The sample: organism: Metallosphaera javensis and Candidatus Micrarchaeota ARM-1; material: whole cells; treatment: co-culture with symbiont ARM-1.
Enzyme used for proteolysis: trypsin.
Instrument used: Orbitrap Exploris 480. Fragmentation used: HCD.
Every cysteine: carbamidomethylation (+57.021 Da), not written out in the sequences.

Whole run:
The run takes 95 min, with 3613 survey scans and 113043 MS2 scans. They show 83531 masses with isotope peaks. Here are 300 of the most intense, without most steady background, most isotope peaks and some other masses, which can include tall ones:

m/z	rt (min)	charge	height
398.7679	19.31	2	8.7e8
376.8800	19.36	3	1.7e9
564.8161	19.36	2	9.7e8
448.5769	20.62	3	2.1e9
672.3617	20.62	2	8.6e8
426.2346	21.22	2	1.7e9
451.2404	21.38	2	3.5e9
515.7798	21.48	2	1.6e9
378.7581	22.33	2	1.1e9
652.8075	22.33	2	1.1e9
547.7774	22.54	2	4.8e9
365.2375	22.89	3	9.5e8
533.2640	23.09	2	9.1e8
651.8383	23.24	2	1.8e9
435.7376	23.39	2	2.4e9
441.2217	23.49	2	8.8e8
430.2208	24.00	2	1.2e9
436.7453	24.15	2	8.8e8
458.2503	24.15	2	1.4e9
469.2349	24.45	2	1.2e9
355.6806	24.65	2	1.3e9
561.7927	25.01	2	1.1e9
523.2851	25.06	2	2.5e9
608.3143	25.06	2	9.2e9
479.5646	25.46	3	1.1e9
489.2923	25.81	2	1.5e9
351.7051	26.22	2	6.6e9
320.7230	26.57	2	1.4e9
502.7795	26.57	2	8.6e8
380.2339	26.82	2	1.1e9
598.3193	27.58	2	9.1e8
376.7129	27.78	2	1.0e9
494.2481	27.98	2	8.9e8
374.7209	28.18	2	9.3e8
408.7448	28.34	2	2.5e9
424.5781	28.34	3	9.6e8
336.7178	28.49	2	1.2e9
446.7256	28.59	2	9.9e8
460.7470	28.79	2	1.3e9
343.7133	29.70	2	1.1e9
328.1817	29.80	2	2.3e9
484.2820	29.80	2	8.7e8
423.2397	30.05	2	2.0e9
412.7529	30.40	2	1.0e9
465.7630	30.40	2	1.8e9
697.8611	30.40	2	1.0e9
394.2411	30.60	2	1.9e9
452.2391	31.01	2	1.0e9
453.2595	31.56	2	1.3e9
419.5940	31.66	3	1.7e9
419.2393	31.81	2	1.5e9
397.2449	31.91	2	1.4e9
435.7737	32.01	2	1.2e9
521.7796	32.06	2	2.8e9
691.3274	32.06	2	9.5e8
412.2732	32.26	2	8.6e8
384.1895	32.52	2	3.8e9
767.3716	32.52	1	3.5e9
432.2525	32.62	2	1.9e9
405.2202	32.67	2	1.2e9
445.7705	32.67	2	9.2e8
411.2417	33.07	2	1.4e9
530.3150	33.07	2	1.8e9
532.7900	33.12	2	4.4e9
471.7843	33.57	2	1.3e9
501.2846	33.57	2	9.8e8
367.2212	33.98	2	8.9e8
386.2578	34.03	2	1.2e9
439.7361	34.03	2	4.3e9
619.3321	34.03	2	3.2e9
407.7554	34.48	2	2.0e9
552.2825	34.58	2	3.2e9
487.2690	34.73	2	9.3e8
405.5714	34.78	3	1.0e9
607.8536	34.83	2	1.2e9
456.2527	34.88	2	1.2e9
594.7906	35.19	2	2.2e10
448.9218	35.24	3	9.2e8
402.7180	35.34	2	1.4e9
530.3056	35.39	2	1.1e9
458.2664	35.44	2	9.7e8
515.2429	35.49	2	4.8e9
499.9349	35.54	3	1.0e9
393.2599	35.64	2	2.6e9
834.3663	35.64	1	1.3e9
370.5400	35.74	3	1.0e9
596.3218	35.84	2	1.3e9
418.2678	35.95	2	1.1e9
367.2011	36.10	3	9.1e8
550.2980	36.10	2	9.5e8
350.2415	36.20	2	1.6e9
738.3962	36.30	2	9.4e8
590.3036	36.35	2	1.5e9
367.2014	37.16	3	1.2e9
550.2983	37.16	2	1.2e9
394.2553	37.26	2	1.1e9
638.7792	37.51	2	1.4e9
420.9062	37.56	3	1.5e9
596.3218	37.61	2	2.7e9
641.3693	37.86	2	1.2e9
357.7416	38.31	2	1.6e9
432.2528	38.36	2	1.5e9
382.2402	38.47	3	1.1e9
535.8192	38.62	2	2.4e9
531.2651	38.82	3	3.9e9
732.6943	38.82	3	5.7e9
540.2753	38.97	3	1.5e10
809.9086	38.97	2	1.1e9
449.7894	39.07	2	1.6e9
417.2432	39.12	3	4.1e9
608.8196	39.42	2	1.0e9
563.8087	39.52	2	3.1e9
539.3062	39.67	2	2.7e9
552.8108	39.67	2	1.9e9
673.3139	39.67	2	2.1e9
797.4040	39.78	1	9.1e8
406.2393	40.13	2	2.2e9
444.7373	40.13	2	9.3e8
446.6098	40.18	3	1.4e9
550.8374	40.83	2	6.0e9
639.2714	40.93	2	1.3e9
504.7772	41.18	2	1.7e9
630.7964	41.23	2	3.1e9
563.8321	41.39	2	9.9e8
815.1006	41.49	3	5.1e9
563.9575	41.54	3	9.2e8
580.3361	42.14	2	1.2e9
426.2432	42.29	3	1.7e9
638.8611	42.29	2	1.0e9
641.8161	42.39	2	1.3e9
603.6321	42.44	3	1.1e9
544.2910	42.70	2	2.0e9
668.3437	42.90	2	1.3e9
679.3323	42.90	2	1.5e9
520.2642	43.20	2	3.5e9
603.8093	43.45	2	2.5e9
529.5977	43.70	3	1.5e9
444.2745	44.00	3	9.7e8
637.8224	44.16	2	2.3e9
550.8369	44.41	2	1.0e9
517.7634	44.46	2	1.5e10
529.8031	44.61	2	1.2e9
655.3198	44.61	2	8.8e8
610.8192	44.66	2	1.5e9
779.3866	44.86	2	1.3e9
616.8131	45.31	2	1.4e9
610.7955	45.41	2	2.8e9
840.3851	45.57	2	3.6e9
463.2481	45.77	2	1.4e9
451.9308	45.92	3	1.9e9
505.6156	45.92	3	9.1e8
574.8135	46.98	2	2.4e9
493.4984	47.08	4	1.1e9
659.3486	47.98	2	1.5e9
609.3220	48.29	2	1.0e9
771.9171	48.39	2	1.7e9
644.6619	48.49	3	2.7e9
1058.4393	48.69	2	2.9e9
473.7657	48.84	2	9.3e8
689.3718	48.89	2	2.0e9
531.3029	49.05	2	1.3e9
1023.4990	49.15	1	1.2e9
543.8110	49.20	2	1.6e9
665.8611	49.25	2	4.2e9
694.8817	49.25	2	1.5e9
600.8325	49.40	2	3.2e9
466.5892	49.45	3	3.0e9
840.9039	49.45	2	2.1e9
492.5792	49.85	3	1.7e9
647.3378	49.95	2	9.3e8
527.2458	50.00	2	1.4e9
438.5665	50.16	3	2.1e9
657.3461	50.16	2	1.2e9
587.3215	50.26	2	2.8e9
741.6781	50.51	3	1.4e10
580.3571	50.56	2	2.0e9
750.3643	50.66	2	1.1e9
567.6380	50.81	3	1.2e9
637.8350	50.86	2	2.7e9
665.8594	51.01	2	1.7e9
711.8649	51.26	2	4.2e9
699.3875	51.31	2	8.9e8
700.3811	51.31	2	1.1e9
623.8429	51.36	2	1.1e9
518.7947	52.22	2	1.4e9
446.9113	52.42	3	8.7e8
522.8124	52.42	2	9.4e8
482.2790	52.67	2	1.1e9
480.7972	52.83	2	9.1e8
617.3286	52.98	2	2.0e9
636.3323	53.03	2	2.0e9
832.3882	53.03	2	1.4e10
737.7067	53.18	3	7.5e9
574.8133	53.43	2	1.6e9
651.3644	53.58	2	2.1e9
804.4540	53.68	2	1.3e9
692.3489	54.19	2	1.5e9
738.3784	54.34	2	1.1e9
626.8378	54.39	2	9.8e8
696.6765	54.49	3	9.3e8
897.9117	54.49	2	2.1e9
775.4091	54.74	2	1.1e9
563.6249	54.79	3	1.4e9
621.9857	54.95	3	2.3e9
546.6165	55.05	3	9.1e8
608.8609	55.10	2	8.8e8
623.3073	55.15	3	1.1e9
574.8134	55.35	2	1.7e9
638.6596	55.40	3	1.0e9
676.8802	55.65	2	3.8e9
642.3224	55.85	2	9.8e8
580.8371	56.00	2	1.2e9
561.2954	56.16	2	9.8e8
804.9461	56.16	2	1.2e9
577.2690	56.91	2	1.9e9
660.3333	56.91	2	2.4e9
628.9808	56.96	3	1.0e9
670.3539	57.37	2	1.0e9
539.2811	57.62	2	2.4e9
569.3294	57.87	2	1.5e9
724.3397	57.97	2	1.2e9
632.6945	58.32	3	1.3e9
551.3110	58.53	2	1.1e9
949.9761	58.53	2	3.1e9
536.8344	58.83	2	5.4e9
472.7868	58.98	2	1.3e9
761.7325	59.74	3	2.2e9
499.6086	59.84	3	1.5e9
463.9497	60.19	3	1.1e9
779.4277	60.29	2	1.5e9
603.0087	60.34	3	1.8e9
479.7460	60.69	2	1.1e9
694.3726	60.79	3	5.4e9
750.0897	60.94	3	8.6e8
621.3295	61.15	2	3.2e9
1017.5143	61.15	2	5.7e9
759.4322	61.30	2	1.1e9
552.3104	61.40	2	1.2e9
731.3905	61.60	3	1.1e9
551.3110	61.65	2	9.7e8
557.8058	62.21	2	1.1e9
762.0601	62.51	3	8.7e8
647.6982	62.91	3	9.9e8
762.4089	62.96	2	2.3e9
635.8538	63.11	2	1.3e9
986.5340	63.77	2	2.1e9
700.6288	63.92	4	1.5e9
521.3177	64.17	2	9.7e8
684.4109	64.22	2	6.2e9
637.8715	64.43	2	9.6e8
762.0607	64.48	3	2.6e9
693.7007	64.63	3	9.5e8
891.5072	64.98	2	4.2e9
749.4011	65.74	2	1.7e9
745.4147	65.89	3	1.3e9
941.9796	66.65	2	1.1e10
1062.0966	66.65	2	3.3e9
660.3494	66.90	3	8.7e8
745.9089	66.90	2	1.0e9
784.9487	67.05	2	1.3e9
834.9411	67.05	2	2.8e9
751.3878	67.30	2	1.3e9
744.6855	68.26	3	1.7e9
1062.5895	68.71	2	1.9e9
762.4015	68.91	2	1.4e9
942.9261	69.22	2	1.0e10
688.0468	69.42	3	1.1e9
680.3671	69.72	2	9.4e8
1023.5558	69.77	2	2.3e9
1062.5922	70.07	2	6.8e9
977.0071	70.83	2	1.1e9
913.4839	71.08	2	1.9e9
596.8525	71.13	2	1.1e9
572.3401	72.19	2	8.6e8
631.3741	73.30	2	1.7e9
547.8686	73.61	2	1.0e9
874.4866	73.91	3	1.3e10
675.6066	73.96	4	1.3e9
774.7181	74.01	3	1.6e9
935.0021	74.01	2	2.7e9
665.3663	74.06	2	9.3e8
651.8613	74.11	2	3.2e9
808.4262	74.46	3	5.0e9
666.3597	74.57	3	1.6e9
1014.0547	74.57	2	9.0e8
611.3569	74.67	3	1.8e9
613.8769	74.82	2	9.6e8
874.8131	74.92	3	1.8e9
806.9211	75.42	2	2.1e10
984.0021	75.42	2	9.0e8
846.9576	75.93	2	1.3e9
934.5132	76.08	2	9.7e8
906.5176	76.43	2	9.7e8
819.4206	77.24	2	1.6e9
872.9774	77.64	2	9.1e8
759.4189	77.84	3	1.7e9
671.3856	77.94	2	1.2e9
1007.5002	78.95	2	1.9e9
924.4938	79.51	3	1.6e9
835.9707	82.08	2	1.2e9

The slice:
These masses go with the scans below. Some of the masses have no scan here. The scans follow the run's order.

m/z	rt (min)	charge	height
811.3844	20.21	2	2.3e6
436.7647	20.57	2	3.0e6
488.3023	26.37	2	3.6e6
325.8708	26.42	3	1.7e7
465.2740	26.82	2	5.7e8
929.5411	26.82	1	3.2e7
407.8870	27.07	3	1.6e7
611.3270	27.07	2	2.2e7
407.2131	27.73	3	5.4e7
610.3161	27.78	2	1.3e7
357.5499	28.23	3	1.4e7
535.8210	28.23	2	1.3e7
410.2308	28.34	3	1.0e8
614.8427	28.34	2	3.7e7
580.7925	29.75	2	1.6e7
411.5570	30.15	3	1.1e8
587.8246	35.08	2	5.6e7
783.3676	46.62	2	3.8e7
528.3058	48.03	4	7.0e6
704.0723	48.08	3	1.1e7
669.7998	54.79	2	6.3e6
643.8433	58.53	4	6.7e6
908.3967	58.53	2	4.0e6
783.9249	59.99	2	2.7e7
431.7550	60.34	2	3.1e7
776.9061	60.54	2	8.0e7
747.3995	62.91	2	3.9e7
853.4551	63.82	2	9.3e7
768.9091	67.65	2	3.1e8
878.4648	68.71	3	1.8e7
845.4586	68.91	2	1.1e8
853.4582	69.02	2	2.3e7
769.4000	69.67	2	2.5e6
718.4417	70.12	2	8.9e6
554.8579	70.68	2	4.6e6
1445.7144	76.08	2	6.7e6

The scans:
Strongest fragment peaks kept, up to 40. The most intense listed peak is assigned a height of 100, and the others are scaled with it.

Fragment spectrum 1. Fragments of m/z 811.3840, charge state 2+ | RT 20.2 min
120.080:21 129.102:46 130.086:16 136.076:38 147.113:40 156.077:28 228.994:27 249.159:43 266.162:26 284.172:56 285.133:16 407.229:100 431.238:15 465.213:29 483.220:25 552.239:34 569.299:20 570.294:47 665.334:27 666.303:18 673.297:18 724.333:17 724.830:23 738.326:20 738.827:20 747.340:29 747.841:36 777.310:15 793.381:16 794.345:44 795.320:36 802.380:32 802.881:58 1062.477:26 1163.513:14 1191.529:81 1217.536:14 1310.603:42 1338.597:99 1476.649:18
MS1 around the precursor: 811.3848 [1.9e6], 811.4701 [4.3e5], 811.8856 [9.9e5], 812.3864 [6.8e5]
Ions assigned: 120.080 -> immonium F, 129.102 -> y1-H2O, 130.086 -> y1-NH3, 136.076 -> immonium Y, 147.113 -> y1, 249.159 -> a2, 266.162 -> y2-H2O, 284.172 -> y2, 285.133 -> FH internal, 431.238 -> y3, 738.326 -> b11++, 738.827 -> b11++ isotope, 802.380 -> precursor-H2O++, 802.881 -> precursor-NH3++, 1062.477 -> b8, 1191.529 -> b9, 1217.536 -> y9, 1310.603 -> a10, 1338.597 -> b10
Candidates:
- YLQENREEEFHK (confidence 0.90)

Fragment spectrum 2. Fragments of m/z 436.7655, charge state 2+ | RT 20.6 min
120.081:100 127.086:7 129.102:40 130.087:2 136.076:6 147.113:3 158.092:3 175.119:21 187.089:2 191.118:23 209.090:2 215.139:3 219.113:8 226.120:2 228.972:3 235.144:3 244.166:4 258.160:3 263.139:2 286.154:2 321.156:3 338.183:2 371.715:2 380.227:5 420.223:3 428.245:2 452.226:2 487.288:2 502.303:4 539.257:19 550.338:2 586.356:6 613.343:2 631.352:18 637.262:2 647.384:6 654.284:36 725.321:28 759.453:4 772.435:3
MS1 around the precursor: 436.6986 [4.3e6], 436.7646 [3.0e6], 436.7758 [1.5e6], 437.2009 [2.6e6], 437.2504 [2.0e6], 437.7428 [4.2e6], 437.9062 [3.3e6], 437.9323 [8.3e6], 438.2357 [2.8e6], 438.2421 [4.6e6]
Ions assigned: 158.092 -> y1-NH3, 175.119 -> y1, 371.715 -> y6-NH3++, 380.227 -> y6++, 428.245 -> precursor-NH3++, 502.303 -> y4, 631.352 -> y5
Candidates:
- IKEIVDR (confidence 0.25)
- KLEVEVR (confidence 0.25)

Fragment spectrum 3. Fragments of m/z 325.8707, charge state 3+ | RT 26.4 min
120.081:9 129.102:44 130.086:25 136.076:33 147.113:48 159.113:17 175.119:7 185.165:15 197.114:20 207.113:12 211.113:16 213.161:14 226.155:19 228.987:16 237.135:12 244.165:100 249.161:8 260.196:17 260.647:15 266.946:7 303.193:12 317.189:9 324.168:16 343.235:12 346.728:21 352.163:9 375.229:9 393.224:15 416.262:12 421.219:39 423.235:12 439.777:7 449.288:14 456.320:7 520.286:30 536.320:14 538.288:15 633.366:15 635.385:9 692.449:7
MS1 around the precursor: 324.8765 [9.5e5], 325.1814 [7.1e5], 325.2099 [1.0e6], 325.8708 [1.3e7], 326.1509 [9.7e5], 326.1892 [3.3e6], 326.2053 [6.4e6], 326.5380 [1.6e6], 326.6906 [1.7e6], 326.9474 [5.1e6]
Ions assigned: 129.102 -> y1-H2O, 130.086 -> y1-NH3, 147.113 -> y1, 185.165 -> VL-CO internal, 211.113 -> b4++, 213.161 -> VL internal, 226.155 -> y2-H2O, 237.135 -> VH internal, 244.165 -> y2, 260.647 -> b5++, 317.189 -> b6++, 324.168 -> SVH internal, 343.235 -> y3, 346.728 -> y6++, 393.224 -> a4, 421.219 -> b4, 423.235 -> SVHV internal, 439.777 -> y8++, 449.288 -> VHVL internal, 456.320 -> y4, 520.286 -> b5, 633.366 -> b6, 692.449 -> y6
Candidates:
- PSVHVLVPK (confidence 0.99)

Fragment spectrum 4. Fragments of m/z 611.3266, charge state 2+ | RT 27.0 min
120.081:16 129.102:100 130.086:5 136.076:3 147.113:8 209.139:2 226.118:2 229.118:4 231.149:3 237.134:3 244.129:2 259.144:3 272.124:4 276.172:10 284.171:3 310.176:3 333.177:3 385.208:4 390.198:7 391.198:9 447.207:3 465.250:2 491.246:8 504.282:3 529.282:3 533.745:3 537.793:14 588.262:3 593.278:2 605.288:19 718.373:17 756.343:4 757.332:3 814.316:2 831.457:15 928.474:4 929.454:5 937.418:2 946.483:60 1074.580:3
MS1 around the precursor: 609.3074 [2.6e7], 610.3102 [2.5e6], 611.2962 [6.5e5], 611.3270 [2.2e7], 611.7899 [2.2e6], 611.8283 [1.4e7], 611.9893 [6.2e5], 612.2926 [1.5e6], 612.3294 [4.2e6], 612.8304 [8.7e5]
Ions assigned: 120.081 -> immonium F, 129.102 -> y1-H2O, 130.086 -> y1-NH3, 147.113 -> y1, 229.118 -> DL internal, 244.129 -> KD internal, 259.144 -> b2-NH3, 276.172 -> b2, 333.177 -> y3, 390.198 -> y4, 391.198 -> b3, 491.246 -> y5, 504.282 -> b4, 529.282 -> y10-NH3++, 537.793 -> y10++, 588.262 -> y6-NH3, 605.288 -> y6, 718.373 -> y7, 831.457 -> y8, 929.454 -> y9-NH3, 1074.580 -> y10
Candidates:
- FKDLINTGGEK (confidence 0.99)

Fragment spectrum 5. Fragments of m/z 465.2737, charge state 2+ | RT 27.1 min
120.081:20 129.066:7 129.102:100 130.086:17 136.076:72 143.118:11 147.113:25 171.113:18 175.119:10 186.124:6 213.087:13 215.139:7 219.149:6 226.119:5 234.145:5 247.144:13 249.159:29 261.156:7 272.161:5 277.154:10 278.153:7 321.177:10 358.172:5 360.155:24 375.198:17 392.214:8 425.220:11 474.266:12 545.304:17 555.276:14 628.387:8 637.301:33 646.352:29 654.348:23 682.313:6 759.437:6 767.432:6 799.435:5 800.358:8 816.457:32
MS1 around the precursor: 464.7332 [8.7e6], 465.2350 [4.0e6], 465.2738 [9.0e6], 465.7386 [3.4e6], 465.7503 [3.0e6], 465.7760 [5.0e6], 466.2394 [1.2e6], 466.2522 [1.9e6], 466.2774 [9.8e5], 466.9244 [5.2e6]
Ions assigned: 129.102 -> y1-H2O, 130.086 -> y1-NH3, 143.118 -> a2, 147.113 -> y1, 171.113 -> b2, 261.156 -> y2, 272.161 -> GLT internal, 358.172 -> y3-NH3, 375.198 -> y3, 474.266 -> y4, 545.304 -> y5, 646.352 -> y6, 759.437 -> y7, 799.435 -> y8-NH3, 816.457 -> y8
Candidates:
- IGLTAVNNK (confidence 0.99)
Another precursor seems to contribute: YLVYASSK [z=2] - 234.145 -> y2, 277.154 -> b2, 321.177 -> y3, 392.214 -> y4, 555.276 -> y5, 654.348 -> y6, 767.432 -> y7

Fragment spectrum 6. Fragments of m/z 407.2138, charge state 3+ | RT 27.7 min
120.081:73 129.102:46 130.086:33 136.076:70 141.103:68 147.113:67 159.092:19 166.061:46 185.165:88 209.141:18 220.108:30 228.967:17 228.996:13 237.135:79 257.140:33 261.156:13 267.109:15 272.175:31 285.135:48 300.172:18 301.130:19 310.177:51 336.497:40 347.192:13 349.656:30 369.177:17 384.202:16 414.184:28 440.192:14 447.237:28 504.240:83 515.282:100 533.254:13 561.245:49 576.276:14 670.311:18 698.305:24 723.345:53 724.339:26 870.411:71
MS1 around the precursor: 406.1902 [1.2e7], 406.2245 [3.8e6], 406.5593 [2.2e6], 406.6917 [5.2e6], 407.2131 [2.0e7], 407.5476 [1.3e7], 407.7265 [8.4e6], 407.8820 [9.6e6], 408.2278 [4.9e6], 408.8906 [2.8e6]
Ions assigned: 120.081 -> immonium F, 129.102 -> y1-H2O, 130.086 -> y1-NH3, 136.076 -> immonium Y, 147.113 -> y1, 185.165 -> a2, 209.141 -> VH-CO internal, 237.135 -> VH internal, 257.140 -> HF-CO internal, 267.109 -> EH internal, 285.135 -> HF internal, 301.130 -> HY internal, 310.177 -> y2, 336.497 -> y7+++, 384.202 -> VHF internal, 447.237 -> y3, 504.240 -> y7++, 561.245 -> HFFE internal, 576.276 -> y4, 723.345 -> y5, 870.411 -> y6
Candidates:
- IVHFFEHYK (confidence 0.99)

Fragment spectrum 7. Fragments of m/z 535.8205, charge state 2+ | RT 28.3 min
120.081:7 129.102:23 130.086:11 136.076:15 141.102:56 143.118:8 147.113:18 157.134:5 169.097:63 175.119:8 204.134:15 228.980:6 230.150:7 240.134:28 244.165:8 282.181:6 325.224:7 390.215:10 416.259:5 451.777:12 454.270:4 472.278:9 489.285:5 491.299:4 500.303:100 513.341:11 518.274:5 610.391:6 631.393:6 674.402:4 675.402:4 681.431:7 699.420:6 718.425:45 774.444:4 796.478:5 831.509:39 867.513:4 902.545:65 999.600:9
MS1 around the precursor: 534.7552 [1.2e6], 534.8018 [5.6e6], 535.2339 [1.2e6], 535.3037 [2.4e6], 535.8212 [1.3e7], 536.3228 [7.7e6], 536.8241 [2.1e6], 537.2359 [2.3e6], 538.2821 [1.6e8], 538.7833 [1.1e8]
Ions assigned: 129.102 -> y1-H2O, 130.086 -> y1-NH3, 141.102 -> a2, 147.113 -> y1, 169.097 -> b2, 204.134 -> y2, 230.150 -> SK[+14.0157] internal, 240.134 -> b3, 282.181 -> PAI internal, 390.215 -> y3, 416.259 -> y7++, 451.777 -> y8++, 489.285 -> y4, 491.299 -> y9-H2O++, 500.303 -> y9++, 610.391 -> PAISK[+14.0157]V internal, 631.393 -> y5, 681.431 -> b7, 718.425 -> y6, 831.509 -> y7, 867.513 -> b8, 902.545 -> y8, 999.600 -> y9
Candidates:
- APAISK[+14.0157]VWGK (confidence 0.90)

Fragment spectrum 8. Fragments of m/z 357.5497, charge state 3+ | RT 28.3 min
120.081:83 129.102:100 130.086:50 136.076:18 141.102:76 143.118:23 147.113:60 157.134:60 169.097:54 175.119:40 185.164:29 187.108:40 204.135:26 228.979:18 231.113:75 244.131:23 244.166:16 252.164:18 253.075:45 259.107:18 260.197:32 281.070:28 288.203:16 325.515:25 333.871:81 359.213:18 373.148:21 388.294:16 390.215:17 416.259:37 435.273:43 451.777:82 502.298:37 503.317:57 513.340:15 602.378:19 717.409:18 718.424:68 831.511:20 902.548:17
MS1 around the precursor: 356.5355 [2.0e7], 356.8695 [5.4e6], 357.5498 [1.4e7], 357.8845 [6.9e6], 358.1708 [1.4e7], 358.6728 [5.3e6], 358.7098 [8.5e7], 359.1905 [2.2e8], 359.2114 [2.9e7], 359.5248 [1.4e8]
Same neutral mass as scan 7, at another charge and at about the same time. The peaks in common include scan 7's y1, y2, y3, y6, y7, y7++, y8 and y8++.
Ions assigned: 129.102 -> y1-H2O, 130.086 -> y1-NH3, 141.102 -> a2, 147.113 -> y1, 169.097 -> b2, 187.108 -> y2-NH3, 204.135 -> y2, 333.871 -> y9+++, 390.215 -> y3, 416.259 -> y7++, 451.777 -> y8++, 718.424 -> y6, 831.511 -> y7, 902.548 -> y8
Candidates:
- APAISK[+14.0157]VWGK (confidence 0.85)

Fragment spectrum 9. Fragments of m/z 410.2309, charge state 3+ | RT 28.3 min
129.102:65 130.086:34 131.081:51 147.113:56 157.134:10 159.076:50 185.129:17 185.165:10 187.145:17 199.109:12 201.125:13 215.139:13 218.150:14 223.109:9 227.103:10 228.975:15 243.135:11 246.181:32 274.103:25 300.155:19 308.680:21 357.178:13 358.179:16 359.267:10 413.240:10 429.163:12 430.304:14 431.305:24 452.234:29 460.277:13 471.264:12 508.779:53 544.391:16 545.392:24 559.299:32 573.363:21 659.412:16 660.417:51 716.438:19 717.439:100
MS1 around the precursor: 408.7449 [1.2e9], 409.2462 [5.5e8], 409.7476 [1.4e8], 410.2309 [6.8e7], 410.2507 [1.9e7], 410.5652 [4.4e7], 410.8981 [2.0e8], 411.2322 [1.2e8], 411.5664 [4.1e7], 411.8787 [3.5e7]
Ions assigned: 129.102 -> y1-H2O, 130.086 -> y1-NH3, 147.113 -> y1, 199.109 -> a2, 201.125 -> y2-NH3, 218.150 -> y2, 227.103 -> b2, 429.163 -> b4, 460.277 -> y4, 573.363 -> y5
Candidates:
- PESDKVIELAK (confidence 0.99)

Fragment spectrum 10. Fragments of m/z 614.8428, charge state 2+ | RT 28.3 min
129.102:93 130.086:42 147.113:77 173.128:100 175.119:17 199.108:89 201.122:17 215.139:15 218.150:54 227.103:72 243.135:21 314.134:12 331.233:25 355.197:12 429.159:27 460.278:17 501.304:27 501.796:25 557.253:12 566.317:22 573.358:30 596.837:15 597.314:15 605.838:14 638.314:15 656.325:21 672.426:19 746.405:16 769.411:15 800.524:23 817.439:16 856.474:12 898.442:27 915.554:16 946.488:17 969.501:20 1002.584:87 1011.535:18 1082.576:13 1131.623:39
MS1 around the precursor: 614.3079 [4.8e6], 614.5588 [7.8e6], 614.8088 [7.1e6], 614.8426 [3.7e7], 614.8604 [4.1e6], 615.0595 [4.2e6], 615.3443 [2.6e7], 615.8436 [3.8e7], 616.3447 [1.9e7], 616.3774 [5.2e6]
Same neutral mass as scan 9, in a different charge state and at about the same time. Recurring here: that scan's b2, b4, y1, y2, y4 and y5.
Ions assigned: 129.102 -> y1-H2O, 130.086 -> y1-NH3, 147.113 -> y1, 199.108 -> a2, 201.122 -> y2-NH3, 215.139 -> IE-CO internal, 218.150 -> y2, 227.103 -> b2, 243.135 -> IE internal, 314.134 -> b3, 331.233 -> y3, 429.159 -> b4, 460.278 -> y4, 501.796 -> y9++, 557.253 -> b5, 566.317 -> y10++, 573.358 -> y5, 605.838 -> precursor-H2O++, 638.314 -> b6-H2O, 656.325 -> b6, 672.426 -> y6, 769.411 -> b7, 800.524 -> y7, 898.442 -> b8, 915.554 -> y8, 1002.584 -> y9, 1011.535 -> b9, 1082.576 -> b10, 1131.623 -> y10
Candidates:
- PESDKVIELAK (confidence 0.99)

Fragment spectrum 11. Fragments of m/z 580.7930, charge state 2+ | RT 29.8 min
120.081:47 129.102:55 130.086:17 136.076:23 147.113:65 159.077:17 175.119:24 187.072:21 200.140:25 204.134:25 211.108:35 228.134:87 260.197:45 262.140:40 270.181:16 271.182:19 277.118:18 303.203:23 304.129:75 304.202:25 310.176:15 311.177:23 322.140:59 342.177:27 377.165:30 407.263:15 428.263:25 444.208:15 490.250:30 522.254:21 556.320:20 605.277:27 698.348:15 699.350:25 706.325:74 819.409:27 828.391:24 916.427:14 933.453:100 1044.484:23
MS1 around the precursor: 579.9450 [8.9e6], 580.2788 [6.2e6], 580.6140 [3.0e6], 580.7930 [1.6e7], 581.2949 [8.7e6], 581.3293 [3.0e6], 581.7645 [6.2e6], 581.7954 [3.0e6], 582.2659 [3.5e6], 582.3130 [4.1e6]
Ions assigned: 129.102 -> y1-H2O, 130.086 -> y1-NH3, 147.113 -> y1, 200.140 -> a2, 211.108 -> b2-NH3, 228.134 -> b2, 262.140 -> y2, 342.177 -> b3, 377.165 -> y3, 444.208 -> NITD internal, 490.250 -> y4, 522.254 -> y9-H2O++, 605.277 -> y5, 706.325 -> y6, 819.409 -> y7, 916.427 -> y8-NH3, 933.453 -> y8, 1044.484 -> y9-NH3
Candidates:
- VQNITDIDDK (confidence 0.99)

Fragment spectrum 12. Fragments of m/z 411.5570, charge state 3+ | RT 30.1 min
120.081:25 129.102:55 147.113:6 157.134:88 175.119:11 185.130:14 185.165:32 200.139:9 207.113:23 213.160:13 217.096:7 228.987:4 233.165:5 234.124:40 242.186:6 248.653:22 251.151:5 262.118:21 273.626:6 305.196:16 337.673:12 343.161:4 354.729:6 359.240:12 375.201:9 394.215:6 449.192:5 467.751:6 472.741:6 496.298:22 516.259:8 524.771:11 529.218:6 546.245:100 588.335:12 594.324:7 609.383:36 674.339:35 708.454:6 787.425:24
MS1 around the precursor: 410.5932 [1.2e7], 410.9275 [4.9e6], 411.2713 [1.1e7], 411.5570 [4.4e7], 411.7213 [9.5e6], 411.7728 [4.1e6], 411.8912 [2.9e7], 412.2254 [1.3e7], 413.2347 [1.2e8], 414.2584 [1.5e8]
Ions assigned: 120.081 -> immonium F, 157.134 -> a2, 175.119 -> y1, 185.130 -> b2, 234.124 -> NF-CO internal, 242.186 -> LK internal, 262.118 -> NF internal, 273.626 -> y4++, 337.673 -> y5++, 375.201 -> INF internal, 394.215 -> y6++, 449.192 -> y3, 467.751 -> y7++, 516.259 -> y8-NH3++, 524.771 -> y8++, 529.218 -> y4-NH3, 546.245 -> y4, 674.339 -> y5, 787.425 -> y6
Candidates:
- AINFLKPCNR (confidence 0.99)

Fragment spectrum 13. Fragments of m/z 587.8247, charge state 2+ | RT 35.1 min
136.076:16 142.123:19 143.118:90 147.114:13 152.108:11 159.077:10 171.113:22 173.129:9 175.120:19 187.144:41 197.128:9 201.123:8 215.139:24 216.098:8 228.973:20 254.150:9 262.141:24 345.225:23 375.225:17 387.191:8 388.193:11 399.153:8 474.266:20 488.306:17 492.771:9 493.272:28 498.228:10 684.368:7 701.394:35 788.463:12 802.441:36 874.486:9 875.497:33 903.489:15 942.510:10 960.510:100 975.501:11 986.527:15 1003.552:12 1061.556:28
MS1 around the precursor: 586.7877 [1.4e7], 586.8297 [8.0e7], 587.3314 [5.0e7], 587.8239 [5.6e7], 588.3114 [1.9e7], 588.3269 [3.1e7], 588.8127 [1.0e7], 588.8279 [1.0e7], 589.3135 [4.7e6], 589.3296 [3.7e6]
Ions assigned: 143.118 -> GL-CO internal, 159.077 -> TG internal, 171.113 -> GL internal, 175.120 -> y1, 187.144 -> a2, 197.128 -> b2-H2O, 215.139 -> b2, 216.098 -> TN internal, 254.150 -> b3-H2O, 345.225 -> y3, 474.266 -> y4, 802.441 -> y7, 903.489 -> y8, 942.510 -> y9-H2O, 960.510 -> y9, 1061.556 -> y10
Candidates:
- LTGTTNLEGLR (confidence 0.99)

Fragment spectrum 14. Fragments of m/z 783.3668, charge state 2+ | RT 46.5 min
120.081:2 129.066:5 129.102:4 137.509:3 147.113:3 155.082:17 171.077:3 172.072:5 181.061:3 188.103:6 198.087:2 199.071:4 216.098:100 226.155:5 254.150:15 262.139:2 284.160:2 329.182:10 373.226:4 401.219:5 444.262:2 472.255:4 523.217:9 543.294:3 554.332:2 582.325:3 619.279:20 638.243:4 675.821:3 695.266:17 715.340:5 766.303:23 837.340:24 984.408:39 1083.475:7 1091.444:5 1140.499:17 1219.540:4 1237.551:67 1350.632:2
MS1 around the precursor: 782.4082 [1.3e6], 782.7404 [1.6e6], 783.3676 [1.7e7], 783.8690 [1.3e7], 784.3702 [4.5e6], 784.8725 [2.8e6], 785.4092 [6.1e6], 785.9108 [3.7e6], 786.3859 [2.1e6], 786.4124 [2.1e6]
Ions assigned: 120.081 -> immonium F, 129.066 -> AG internal, 129.102 -> y1-H2O, 147.113 -> y1, 155.082 -> PG internal, 188.103 -> a2, 198.087 -> b2-H2O, 199.071 -> b2-NH3, 216.098 -> b2, 254.150 -> PGV internal, 262.139 -> y2, 329.182 -> b3, 401.219 -> PGVF internal, 472.255 -> PGVFA internal, 523.217 -> y4, 543.294 -> PGVFAA internal, 554.332 -> a6, 582.325 -> b6, 619.279 -> y12++, 638.243 -> y5, 675.821 -> y13++, 695.266 -> y6, 766.303 -> y7, 837.340 -> y8, 984.408 -> y9, 1083.475 -> y10, 1140.499 -> y11, 1219.540 -> y12-H2O, 1237.551 -> y12, 1350.632 -> y13
Candidates:
- TNLPGVFAAGDCTN[+0.9840]K (confidence 0.99)

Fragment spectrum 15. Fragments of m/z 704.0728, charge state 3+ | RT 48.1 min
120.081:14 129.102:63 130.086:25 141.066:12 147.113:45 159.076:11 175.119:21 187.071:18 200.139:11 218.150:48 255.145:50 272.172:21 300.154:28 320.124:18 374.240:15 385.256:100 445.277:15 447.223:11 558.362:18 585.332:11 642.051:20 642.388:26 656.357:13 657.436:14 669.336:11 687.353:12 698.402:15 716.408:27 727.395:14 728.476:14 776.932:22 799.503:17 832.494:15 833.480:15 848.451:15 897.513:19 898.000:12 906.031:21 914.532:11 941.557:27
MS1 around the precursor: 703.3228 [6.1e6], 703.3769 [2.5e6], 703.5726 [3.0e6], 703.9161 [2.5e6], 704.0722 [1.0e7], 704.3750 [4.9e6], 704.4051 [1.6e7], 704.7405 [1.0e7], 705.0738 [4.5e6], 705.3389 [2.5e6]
Ions assigned: 120.081 -> immonium F, 129.102 -> y1-H2O, 130.086 -> y1-NH3, 147.113 -> y1, 159.076 -> a2, 187.071 -> b2, 200.139 -> y2-H2O, 218.150 -> y2, 300.154 -> b3, 374.240 -> y4, 445.277 -> y5, 447.223 -> b4, 558.362 -> y6, 585.332 -> y13++, 642.051 -> y19+++, 642.388 -> y19+++ isotope, 656.357 -> b12++, 657.436 -> y7, 698.402 -> precursor-NH3+++, 716.408 -> b6, 727.395 -> b14++, 728.476 -> y8, 776.932 -> b15++, 799.503 -> y9, 832.494 -> y17++, 833.480 -> b16++, 906.031 -> y18++, 914.532 -> y10, 941.557 -> b8
Candidates:
- AN[+0.9840]LFIRPKPGTDAAVLAGVAK (confidence 0.98)

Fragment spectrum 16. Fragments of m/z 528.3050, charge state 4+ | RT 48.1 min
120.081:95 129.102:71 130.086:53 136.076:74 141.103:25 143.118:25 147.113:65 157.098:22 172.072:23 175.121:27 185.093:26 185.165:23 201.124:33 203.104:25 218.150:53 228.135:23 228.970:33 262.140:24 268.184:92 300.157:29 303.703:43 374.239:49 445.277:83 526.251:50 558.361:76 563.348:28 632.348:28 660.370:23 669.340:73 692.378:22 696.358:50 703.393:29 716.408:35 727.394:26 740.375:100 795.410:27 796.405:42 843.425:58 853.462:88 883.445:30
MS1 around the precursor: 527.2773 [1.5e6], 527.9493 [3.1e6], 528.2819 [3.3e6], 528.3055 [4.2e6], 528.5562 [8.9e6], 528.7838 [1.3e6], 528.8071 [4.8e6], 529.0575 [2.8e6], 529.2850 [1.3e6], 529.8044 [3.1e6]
The same neutral mass as scan 15, in a different charge state and at about the same time. The peaks in common include scan 15's b3, b6, b14++, y1, y2, y4, y5 and y6.
Ions assigned: 120.081 -> immonium F, 129.102 -> y1-H2O, 130.086 -> y1-NH3, 147.113 -> y1, 201.124 -> y2-NH3, 218.150 -> y2, 228.135 -> AGV internal, 300.157 -> b3, 374.239 -> y4, 445.277 -> y5, 558.361 -> y6, 716.408 -> b6, 727.394 -> b14++
Candidates:
- AN[+0.9840]LFIRPKPGTDAAVLAGVAK (confidence 0.90)

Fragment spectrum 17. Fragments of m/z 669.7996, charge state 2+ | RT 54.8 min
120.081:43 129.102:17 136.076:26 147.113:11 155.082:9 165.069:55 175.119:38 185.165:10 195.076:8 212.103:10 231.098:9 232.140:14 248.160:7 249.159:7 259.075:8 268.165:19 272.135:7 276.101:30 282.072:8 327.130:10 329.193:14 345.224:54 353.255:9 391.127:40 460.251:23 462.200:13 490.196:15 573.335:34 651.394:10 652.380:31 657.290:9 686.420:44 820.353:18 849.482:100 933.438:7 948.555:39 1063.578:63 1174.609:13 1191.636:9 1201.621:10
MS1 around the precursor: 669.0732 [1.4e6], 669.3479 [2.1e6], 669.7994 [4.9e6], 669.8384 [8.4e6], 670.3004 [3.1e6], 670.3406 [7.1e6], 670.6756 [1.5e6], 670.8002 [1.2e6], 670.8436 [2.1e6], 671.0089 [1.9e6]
Ions assigned: 120.081 -> immonium F, 129.102 -> y1-H2O, 136.076 -> immonium Y, 147.113 -> y1, 231.098 -> a2, 248.160 -> y2, 657.290 -> y5, 820.353 -> y6, 933.438 -> y7
Candidates:
- EEFLYDMYTK (confidence 0.90)

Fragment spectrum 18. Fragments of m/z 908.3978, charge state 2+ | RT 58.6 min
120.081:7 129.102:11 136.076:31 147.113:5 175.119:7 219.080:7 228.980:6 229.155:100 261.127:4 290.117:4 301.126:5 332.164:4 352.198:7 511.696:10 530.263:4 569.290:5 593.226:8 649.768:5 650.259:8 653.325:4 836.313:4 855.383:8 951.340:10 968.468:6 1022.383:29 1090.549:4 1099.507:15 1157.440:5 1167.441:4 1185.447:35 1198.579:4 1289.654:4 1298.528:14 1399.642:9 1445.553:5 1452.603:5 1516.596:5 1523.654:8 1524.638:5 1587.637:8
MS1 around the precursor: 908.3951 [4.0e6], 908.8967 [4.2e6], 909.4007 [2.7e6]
Ions assigned: 136.076 -> immonium Y, 219.080 -> M[+15.9949]A internal, 229.155 -> y2, 261.127 -> LM[+15.9949] internal, 290.117 -> M[+15.9949]AA internal, 301.126 -> b2, 332.164 -> LM[+15.9949]A internal, 511.696 -> b9++, 593.226 -> b10++, 649.768 -> b11++, 650.259 -> b5, 836.313 -> b7, 951.340 -> b8, 1022.383 -> b9, 1167.441 -> b10-H2O, 1185.447 -> b10, 1298.528 -> b11, 1445.553 -> b12, 1452.603 -> b13-CH4SO, 1516.596 -> b13, 1587.637 -> b14
Candidates:
- HYYADGEDAYLM[+15.9949]AAPL (confidence 0.99)

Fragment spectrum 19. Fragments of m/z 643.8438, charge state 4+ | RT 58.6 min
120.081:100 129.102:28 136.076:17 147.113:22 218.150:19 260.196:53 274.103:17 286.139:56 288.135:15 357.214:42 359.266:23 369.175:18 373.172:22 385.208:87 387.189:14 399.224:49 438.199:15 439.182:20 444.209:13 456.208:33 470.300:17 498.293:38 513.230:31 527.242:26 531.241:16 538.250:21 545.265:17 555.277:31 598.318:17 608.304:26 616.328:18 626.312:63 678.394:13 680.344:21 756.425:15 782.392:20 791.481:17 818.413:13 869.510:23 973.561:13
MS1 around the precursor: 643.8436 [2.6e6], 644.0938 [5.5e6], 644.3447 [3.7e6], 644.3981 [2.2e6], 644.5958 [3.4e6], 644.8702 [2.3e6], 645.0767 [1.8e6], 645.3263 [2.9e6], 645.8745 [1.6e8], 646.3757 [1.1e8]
Ions assigned: 120.081 -> immonium F, 129.102 -> y1-H2O, 147.113 -> y1, 218.150 -> y2, 444.209 -> y4-H2O, 678.394 -> b7, 680.344 -> y13++, 782.392 -> y15++, 791.481 -> b8
Candidates:
- IGAIHSVIFAGFGSQAIADRVEDAK (confidence 0.90)

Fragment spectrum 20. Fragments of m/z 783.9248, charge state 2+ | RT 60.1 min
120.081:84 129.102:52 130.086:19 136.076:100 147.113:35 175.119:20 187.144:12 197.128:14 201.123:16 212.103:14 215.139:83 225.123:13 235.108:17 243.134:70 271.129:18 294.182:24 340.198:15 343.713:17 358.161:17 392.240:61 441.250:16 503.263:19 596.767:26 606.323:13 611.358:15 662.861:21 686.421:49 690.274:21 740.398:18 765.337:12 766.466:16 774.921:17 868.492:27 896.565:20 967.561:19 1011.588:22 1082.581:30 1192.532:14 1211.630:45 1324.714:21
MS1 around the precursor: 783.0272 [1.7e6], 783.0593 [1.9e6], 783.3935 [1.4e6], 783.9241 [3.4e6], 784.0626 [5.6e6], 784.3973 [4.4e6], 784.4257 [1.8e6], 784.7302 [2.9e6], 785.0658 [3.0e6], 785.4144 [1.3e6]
Ions assigned: none
Candidates: unidentified

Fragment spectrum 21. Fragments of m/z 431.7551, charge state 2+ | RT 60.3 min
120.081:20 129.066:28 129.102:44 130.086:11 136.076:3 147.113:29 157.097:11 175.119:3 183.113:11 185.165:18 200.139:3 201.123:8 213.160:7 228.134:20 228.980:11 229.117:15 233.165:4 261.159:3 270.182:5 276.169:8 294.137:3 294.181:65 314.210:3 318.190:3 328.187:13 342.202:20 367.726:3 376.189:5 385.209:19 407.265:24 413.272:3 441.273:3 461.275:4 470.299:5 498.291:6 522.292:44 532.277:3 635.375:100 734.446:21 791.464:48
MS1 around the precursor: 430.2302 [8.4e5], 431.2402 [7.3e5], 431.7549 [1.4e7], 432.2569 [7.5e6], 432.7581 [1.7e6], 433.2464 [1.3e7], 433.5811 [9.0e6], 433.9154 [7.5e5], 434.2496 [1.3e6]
Ions assigned: 120.081 -> immonium F, 129.066 -> b2, 129.102 -> y1-H2O, 130.086 -> y1-NH3, 147.113 -> y1, 157.097 -> GV internal, 185.165 -> VL-CO internal, 200.139 -> a3, 201.123 -> LD-CO internal, 213.160 -> VL internal, 228.134 -> b3, 229.117 -> LD internal, 233.165 -> IF-CO internal, 261.159 -> IF internal, 270.182 -> GVL internal, 276.169 -> y2-H2O, 294.181 -> y2, 318.190 -> y5++, 328.187 -> VLD internal, 342.202 -> LDI internal, 367.726 -> y6++, 376.189 -> DIF internal, 385.209 -> GVLD internal, 407.265 -> y3, 441.273 -> VLDI internal, 522.292 -> y4, 635.375 -> y5, 734.446 -> y6, 791.464 -> y7
Candidates:
- AGVLDIFK (confidence 0.99)

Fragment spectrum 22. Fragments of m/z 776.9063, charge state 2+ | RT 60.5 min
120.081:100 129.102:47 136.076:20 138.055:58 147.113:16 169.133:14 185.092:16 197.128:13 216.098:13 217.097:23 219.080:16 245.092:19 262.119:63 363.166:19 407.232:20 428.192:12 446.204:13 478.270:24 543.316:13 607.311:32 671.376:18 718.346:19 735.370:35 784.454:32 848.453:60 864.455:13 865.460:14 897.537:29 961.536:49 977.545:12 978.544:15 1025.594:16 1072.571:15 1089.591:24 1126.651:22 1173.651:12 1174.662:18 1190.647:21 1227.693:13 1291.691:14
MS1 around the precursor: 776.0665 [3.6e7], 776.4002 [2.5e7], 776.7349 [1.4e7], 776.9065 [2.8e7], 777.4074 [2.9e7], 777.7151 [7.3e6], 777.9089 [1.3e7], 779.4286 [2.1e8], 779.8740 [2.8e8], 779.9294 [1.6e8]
Ions assigned: 120.081 -> immonium F, 129.102 -> y1-H2O, 147.113 -> y1, 216.098 -> NT internal, 219.080 -> AM[+15.9949] internal, 245.092 -> b2-NH3, 262.119 -> b2, 363.166 -> b3, 407.232 -> y3, 446.204 -> b4-H2O, 478.270 -> y4, 543.316 -> y5-CH4SO, 607.311 -> y5, 671.376 -> y6-CH4SO, 718.346 -> y6-NH3, 735.370 -> y6, 784.454 -> y7-CH4SO, 848.453 -> y7, 897.537 -> y8-CH4SO, 961.536 -> y8, 1025.594 -> y9-CH4SO, 1072.571 -> y9-NH3, 1089.591 -> y9, 1126.651 -> y10-CH4SO, 1190.647 -> y10, 1227.693 -> y11-CH4SO, 1291.691 -> y11
Candidates:
- FNTTQLLQEAM[+15.9949]LK (confidence 0.99)

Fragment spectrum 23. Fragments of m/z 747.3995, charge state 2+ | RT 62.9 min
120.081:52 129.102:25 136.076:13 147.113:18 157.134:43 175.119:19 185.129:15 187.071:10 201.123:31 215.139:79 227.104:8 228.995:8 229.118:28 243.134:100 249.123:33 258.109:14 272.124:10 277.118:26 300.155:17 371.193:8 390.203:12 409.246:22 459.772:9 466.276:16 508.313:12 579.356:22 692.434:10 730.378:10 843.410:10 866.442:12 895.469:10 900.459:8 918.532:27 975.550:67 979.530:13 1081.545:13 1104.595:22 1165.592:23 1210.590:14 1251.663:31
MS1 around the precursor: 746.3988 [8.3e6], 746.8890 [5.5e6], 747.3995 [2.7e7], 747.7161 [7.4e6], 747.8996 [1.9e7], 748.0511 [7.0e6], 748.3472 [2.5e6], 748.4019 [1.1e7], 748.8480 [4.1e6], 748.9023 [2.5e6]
Ions assigned: 120.081 -> immonium F, 129.102 -> y1-H2O, 136.076 -> immonium Y, 147.113 -> y1, 157.134 -> IA-CO internal, 185.129 -> IA internal, 187.071 -> EG internal, 215.139 -> a2, 227.104 -> PE internal, 243.134 -> b2, 249.123 -> EF-CO internal, 277.118 -> EF internal, 390.203 -> b3, 409.246 -> y3, 459.772 -> y8++, 508.313 -> y4, 579.356 -> y5, 692.434 -> y6, 918.532 -> y8, 975.550 -> y9, 1104.595 -> y10, 1251.663 -> y11
Candidates:
- IEFEGPEIAVYVK (confidence 0.99)

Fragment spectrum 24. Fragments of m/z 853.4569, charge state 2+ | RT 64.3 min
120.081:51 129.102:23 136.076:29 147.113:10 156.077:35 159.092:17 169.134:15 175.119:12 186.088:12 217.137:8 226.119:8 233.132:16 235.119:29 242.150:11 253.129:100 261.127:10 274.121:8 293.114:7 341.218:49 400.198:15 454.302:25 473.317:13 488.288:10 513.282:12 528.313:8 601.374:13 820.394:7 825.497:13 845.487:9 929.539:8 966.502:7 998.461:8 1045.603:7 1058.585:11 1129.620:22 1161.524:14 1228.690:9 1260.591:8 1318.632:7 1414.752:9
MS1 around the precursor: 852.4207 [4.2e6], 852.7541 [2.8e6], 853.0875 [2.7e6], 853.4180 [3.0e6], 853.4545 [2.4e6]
Ions assigned: 129.102 -> y1-H2O, 147.113 -> y1, 233.132 -> a2, 261.127 -> b2, 1045.603 -> y10
Candidates:
- M[+15.9949]IATEVAEQVSSLAIK (confidence 0.60)

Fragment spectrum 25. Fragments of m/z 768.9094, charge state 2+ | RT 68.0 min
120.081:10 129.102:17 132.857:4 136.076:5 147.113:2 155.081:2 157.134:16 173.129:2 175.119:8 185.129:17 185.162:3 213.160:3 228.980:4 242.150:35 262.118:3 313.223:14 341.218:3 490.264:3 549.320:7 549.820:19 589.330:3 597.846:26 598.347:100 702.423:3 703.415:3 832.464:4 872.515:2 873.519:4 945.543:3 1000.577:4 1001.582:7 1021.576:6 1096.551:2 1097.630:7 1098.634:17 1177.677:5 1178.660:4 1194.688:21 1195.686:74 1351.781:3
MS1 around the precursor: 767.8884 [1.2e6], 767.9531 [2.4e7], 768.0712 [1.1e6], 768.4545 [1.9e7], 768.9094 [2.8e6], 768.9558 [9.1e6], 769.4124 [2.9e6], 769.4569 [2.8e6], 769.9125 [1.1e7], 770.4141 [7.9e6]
Compared with scan 22, the neutral mass is about 15.99 Da lighter. The peaks in common include scan 22's b2 and y1. Shifted by that mass: scan 22's y7 to 832.464, y8 to 945.543.
Ions assigned: 120.081 -> immonium F, 129.102 -> y1-H2O, 147.113 -> y1, 262.118 -> b2, 832.464 -> y7, 945.543 -> y8
Candidates:
- FNTTQLLQEAMLK (confidence 0.90)

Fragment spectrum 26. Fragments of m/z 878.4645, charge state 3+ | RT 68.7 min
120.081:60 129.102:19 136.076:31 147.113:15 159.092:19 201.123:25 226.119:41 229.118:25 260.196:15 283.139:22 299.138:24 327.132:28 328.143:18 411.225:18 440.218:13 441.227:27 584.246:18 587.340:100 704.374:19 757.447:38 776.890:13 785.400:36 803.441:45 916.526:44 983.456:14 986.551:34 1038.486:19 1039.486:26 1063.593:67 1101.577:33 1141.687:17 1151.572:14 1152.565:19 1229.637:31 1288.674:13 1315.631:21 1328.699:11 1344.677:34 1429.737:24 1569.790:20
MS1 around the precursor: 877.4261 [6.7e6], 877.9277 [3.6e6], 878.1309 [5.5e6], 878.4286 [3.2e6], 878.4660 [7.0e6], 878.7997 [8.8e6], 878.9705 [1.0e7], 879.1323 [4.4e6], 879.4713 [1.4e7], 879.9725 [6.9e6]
Ions assigned: 120.081 -> immonium F, 129.102 -> y1-H2O, 136.076 -> immonium Y, 147.113 -> y1, 159.092 -> immonium W, 226.119 -> PQ internal, 260.196 -> y2, 283.139 -> PQG internal, 584.246 -> PQGWD internal, 587.340 -> y5, 704.374 -> b6, 757.447 -> y7, 776.890 -> y14-NH3++, 785.400 -> y14++, 803.441 -> b7, 916.526 -> b8, 986.551 -> y9, 1063.593 -> b9, 1101.577 -> y10, 1328.699 -> b12-NH3, 1344.677 -> y12, 1569.790 -> y14
Candidates:
- KLQGYNVLFPQGWDTQGLPTELK isolated at M+1 (confidence 0.99)

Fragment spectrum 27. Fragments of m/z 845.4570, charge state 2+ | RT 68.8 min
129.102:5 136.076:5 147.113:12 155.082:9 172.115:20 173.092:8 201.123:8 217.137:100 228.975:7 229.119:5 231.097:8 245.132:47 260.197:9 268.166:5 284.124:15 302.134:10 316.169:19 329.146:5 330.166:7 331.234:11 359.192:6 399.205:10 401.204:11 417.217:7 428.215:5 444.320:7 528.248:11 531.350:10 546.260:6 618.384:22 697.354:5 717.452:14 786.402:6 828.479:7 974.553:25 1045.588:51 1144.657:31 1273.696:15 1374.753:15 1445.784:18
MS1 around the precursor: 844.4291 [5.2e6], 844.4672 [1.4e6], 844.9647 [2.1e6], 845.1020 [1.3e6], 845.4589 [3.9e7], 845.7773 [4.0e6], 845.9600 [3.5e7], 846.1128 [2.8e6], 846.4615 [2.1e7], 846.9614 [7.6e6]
Ions assigned: 129.102 -> y1-H2O, 147.113 -> y1, 155.082 -> AT-H2O internal, 173.092 -> AT internal, 201.123 -> SL internal, 217.137 -> a2, 229.119 -> EV internal, 231.097 -> TE internal, 245.132 -> b2, 260.197 -> y2, 284.124 -> ATE-H2O internal, 302.134 -> ATE internal, 316.169 -> b3, 329.146 -> AEQ internal, 330.166 -> TEV internal, 331.234 -> y3, 359.192 -> SSLA internal, 399.205 -> b4-H2O, 401.204 -> ATEV internal, 417.217 -> b4, 428.215 -> VAEQ internal, 444.320 -> y4, 528.248 -> b5-H2O, 531.350 -> y5, 546.260 -> b5, 618.384 -> y6, 717.452 -> y7, 828.479 -> y8-NH3, 974.553 -> y9, 1045.588 -> y10, 1144.657 -> y11, 1273.696 -> y12, 1374.753 -> y13, 1445.784 -> y14
Candidates:
- MIATEVAEQVSSLAIK (confidence 0.99)

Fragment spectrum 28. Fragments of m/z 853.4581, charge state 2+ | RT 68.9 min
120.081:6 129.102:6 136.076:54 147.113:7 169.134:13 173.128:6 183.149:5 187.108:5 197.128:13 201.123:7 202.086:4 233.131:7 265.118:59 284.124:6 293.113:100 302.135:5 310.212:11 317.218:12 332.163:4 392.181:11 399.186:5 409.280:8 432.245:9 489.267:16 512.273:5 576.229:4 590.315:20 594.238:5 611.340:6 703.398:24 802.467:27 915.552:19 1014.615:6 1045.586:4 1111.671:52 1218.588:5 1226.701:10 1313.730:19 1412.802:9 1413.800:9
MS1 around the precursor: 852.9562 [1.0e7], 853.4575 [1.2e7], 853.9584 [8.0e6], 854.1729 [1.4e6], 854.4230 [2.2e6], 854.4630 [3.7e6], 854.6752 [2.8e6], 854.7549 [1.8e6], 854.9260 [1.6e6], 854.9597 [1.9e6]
Compared with scan 27, the neutral mass is about 16.00 Da heavier. Recurring here: scan 27's y1 and y10. Shifted by that mass: scan 27's b3 to 332.163.
Ions assigned: 129.102 -> y1-H2O, 147.113 -> y1, 197.128 -> b2-CH4SO, 233.131 -> a2, 332.163 -> b3, 1045.586 -> y10
Candidates:
- M[+15.9949]IATEVAEQVSSLAIK (confidence 0.60)

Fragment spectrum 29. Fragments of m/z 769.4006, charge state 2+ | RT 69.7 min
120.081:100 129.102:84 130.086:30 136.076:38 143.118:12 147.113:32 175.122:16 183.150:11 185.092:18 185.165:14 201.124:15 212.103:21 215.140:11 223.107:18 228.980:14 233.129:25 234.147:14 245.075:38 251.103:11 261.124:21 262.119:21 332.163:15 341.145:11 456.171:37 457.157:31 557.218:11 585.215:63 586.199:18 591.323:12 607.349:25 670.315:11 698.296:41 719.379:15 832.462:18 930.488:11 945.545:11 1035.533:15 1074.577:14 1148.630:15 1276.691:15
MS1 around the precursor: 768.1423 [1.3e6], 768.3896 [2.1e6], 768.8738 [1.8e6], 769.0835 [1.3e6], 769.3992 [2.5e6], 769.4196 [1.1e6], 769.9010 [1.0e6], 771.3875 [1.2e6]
Against scan 25, this peptide measures about 0.98 Da heavier. The peaks in common include that scan's b2, y1, y7 and y8.
Ions assigned: 120.081 -> immonium F, 129.102 -> y1-H2O, 130.086 -> y1-NH3, 147.113 -> y1, 262.119 -> b2, 591.323 -> y5, 719.379 -> y6, 832.462 -> y7, 945.545 -> y8, 1074.577 -> y9, 1276.691 -> y11
Candidates:
- FNTTQ[+0.9840]LLQEAMLK (confidence 0.99)

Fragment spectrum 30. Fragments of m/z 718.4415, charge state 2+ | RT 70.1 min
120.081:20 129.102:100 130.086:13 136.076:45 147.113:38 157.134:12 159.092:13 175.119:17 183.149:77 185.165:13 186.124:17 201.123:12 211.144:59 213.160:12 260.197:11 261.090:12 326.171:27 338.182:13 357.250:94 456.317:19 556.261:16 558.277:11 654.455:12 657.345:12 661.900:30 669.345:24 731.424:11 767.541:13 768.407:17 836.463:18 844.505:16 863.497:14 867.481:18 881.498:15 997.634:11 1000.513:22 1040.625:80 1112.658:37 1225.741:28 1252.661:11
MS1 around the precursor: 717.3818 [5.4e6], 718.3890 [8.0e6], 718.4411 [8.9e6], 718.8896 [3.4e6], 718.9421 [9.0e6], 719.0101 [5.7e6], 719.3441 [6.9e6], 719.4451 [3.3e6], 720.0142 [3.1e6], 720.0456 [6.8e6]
Ions assigned: 129.102 -> y1-H2O, 130.086 -> y1-NH3, 147.113 -> y1, 183.149 -> a2, 185.165 -> IV-CO internal, 211.144 -> b2, 213.160 -> IV internal, 260.197 -> y2, 326.171 -> PLD internal, 357.250 -> y3, 456.317 -> y4, 556.261 -> PLDTE internal, 654.455 -> y6, 661.900 -> y12++, 669.345 -> b6, 767.541 -> y7, 881.498 -> b8, 997.634 -> y9, 1112.658 -> y10, 1225.741 -> y11
Candidates:
- LPLDTEIVVVPLK (confidence 0.99)

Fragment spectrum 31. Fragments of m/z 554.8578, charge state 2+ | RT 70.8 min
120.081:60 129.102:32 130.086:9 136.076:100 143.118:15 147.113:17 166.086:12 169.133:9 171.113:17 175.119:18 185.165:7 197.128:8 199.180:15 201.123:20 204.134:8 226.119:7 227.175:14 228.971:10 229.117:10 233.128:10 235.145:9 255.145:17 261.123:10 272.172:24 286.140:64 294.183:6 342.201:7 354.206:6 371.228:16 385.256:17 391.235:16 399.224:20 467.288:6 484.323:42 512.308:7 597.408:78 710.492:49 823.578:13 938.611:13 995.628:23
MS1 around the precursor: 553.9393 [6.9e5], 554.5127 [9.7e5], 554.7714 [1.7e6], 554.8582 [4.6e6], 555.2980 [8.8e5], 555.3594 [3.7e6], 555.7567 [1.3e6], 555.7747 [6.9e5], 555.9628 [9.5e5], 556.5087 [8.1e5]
Ions assigned: none
Candidates: not identified

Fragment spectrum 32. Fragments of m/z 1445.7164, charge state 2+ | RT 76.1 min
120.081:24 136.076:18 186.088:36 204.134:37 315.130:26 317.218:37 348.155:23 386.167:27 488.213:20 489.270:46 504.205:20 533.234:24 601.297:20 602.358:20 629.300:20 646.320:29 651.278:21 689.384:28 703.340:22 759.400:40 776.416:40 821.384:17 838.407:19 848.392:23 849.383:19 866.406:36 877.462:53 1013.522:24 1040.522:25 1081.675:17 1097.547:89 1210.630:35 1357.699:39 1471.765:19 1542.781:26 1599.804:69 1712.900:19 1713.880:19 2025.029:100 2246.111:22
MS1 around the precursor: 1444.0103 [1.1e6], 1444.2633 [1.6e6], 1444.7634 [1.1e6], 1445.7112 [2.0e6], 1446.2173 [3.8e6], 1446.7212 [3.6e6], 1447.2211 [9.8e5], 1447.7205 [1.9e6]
Ions assigned: 120.081 -> immonium F, 136.076 -> immonium Y, 186.088 -> b2, 204.134 -> y2, 315.130 -> b3, 317.218 -> y3, 348.155 -> EAF internal, 386.167 -> b4, 489.270 -> y5, 533.234 -> b5, 646.320 -> b6, 689.384 -> y7, 703.340 -> b7, 776.416 -> y8, 838.407 -> a8, 848.392 -> b8-H2O, 849.383 -> b8-NH3, 866.406 -> b8, 877.462 -> y9, 1040.522 -> y10, 1097.547 -> y11, 1210.630 -> y12, 1357.699 -> y13, 1542.781 -> y15, 1599.804 -> y16, 1712.900 -> y17, 2025.029 -> y20
Candidates:
- GQEAFLGYPTNLGGQFLGYTSSLGDIGK (confidence 0.99)

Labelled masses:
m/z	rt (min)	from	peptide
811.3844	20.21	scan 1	YLQENREEEFHK
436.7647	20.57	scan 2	IKEIVDR (only a guess)
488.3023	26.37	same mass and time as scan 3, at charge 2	PSVHVLVPK
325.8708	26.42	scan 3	PSVHVLVPK
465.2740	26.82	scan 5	IGLTAVNNK
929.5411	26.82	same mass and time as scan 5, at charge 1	IGLTAVNNK
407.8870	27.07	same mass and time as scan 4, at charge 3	FKDLINTGGEK
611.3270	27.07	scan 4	FKDLINTGGEK
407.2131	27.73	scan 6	IVHFFEHYK
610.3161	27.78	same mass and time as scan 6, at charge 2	IVHFFEHYK
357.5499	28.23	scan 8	APAISK[+14.0157]VWGK
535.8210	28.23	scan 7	APAISK[+14.0157]VWGK
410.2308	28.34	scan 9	PESDKVIELAK
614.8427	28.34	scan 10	PESDKVIELAK
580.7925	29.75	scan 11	VQNITDIDDK
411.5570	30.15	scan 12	AINFLKPCNR
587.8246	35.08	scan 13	LTGTTNLEGLR
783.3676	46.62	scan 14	TNLPGVFAAGDCTN[+0.9840]K
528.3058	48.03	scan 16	AN[+0.9840]LFIRPKPGTDAAVLAGVAK
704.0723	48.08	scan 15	AN[+0.9840]LFIRPKPGTDAAVLAGVAK
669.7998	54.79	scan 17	EEFLYDMYTK
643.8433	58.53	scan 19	IGAIHSVIFAGFGSQAIADRVEDAK
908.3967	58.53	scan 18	HYYADGEDAYLM[+15.9949]AAPL
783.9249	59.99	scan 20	no label
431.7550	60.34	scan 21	AGVLDIFK
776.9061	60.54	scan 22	FNTTQLLQEAM[+15.9949]LK
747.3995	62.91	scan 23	IEFEGPEIAVYVK
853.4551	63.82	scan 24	M[+15.9949]IATEVAEQVSSLAIK (uncertain)
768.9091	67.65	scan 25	FNTTQLLQEAMLK
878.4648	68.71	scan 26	KLQGYNVLFPQGWDTQGLPTELK isolated at M+1
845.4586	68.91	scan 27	MIATEVAEQVSSLAIK
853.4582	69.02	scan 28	M[+15.9949]IATEVAEQVSSLAIK (uncertain)
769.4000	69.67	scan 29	FNTTQ[+0.9840]LLQEAMLK
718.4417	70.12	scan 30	LPLDTEIVVVPLK
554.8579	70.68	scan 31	no label
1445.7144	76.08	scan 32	GQEAFLGYPTNLGGQFLGYTSSLGDIGK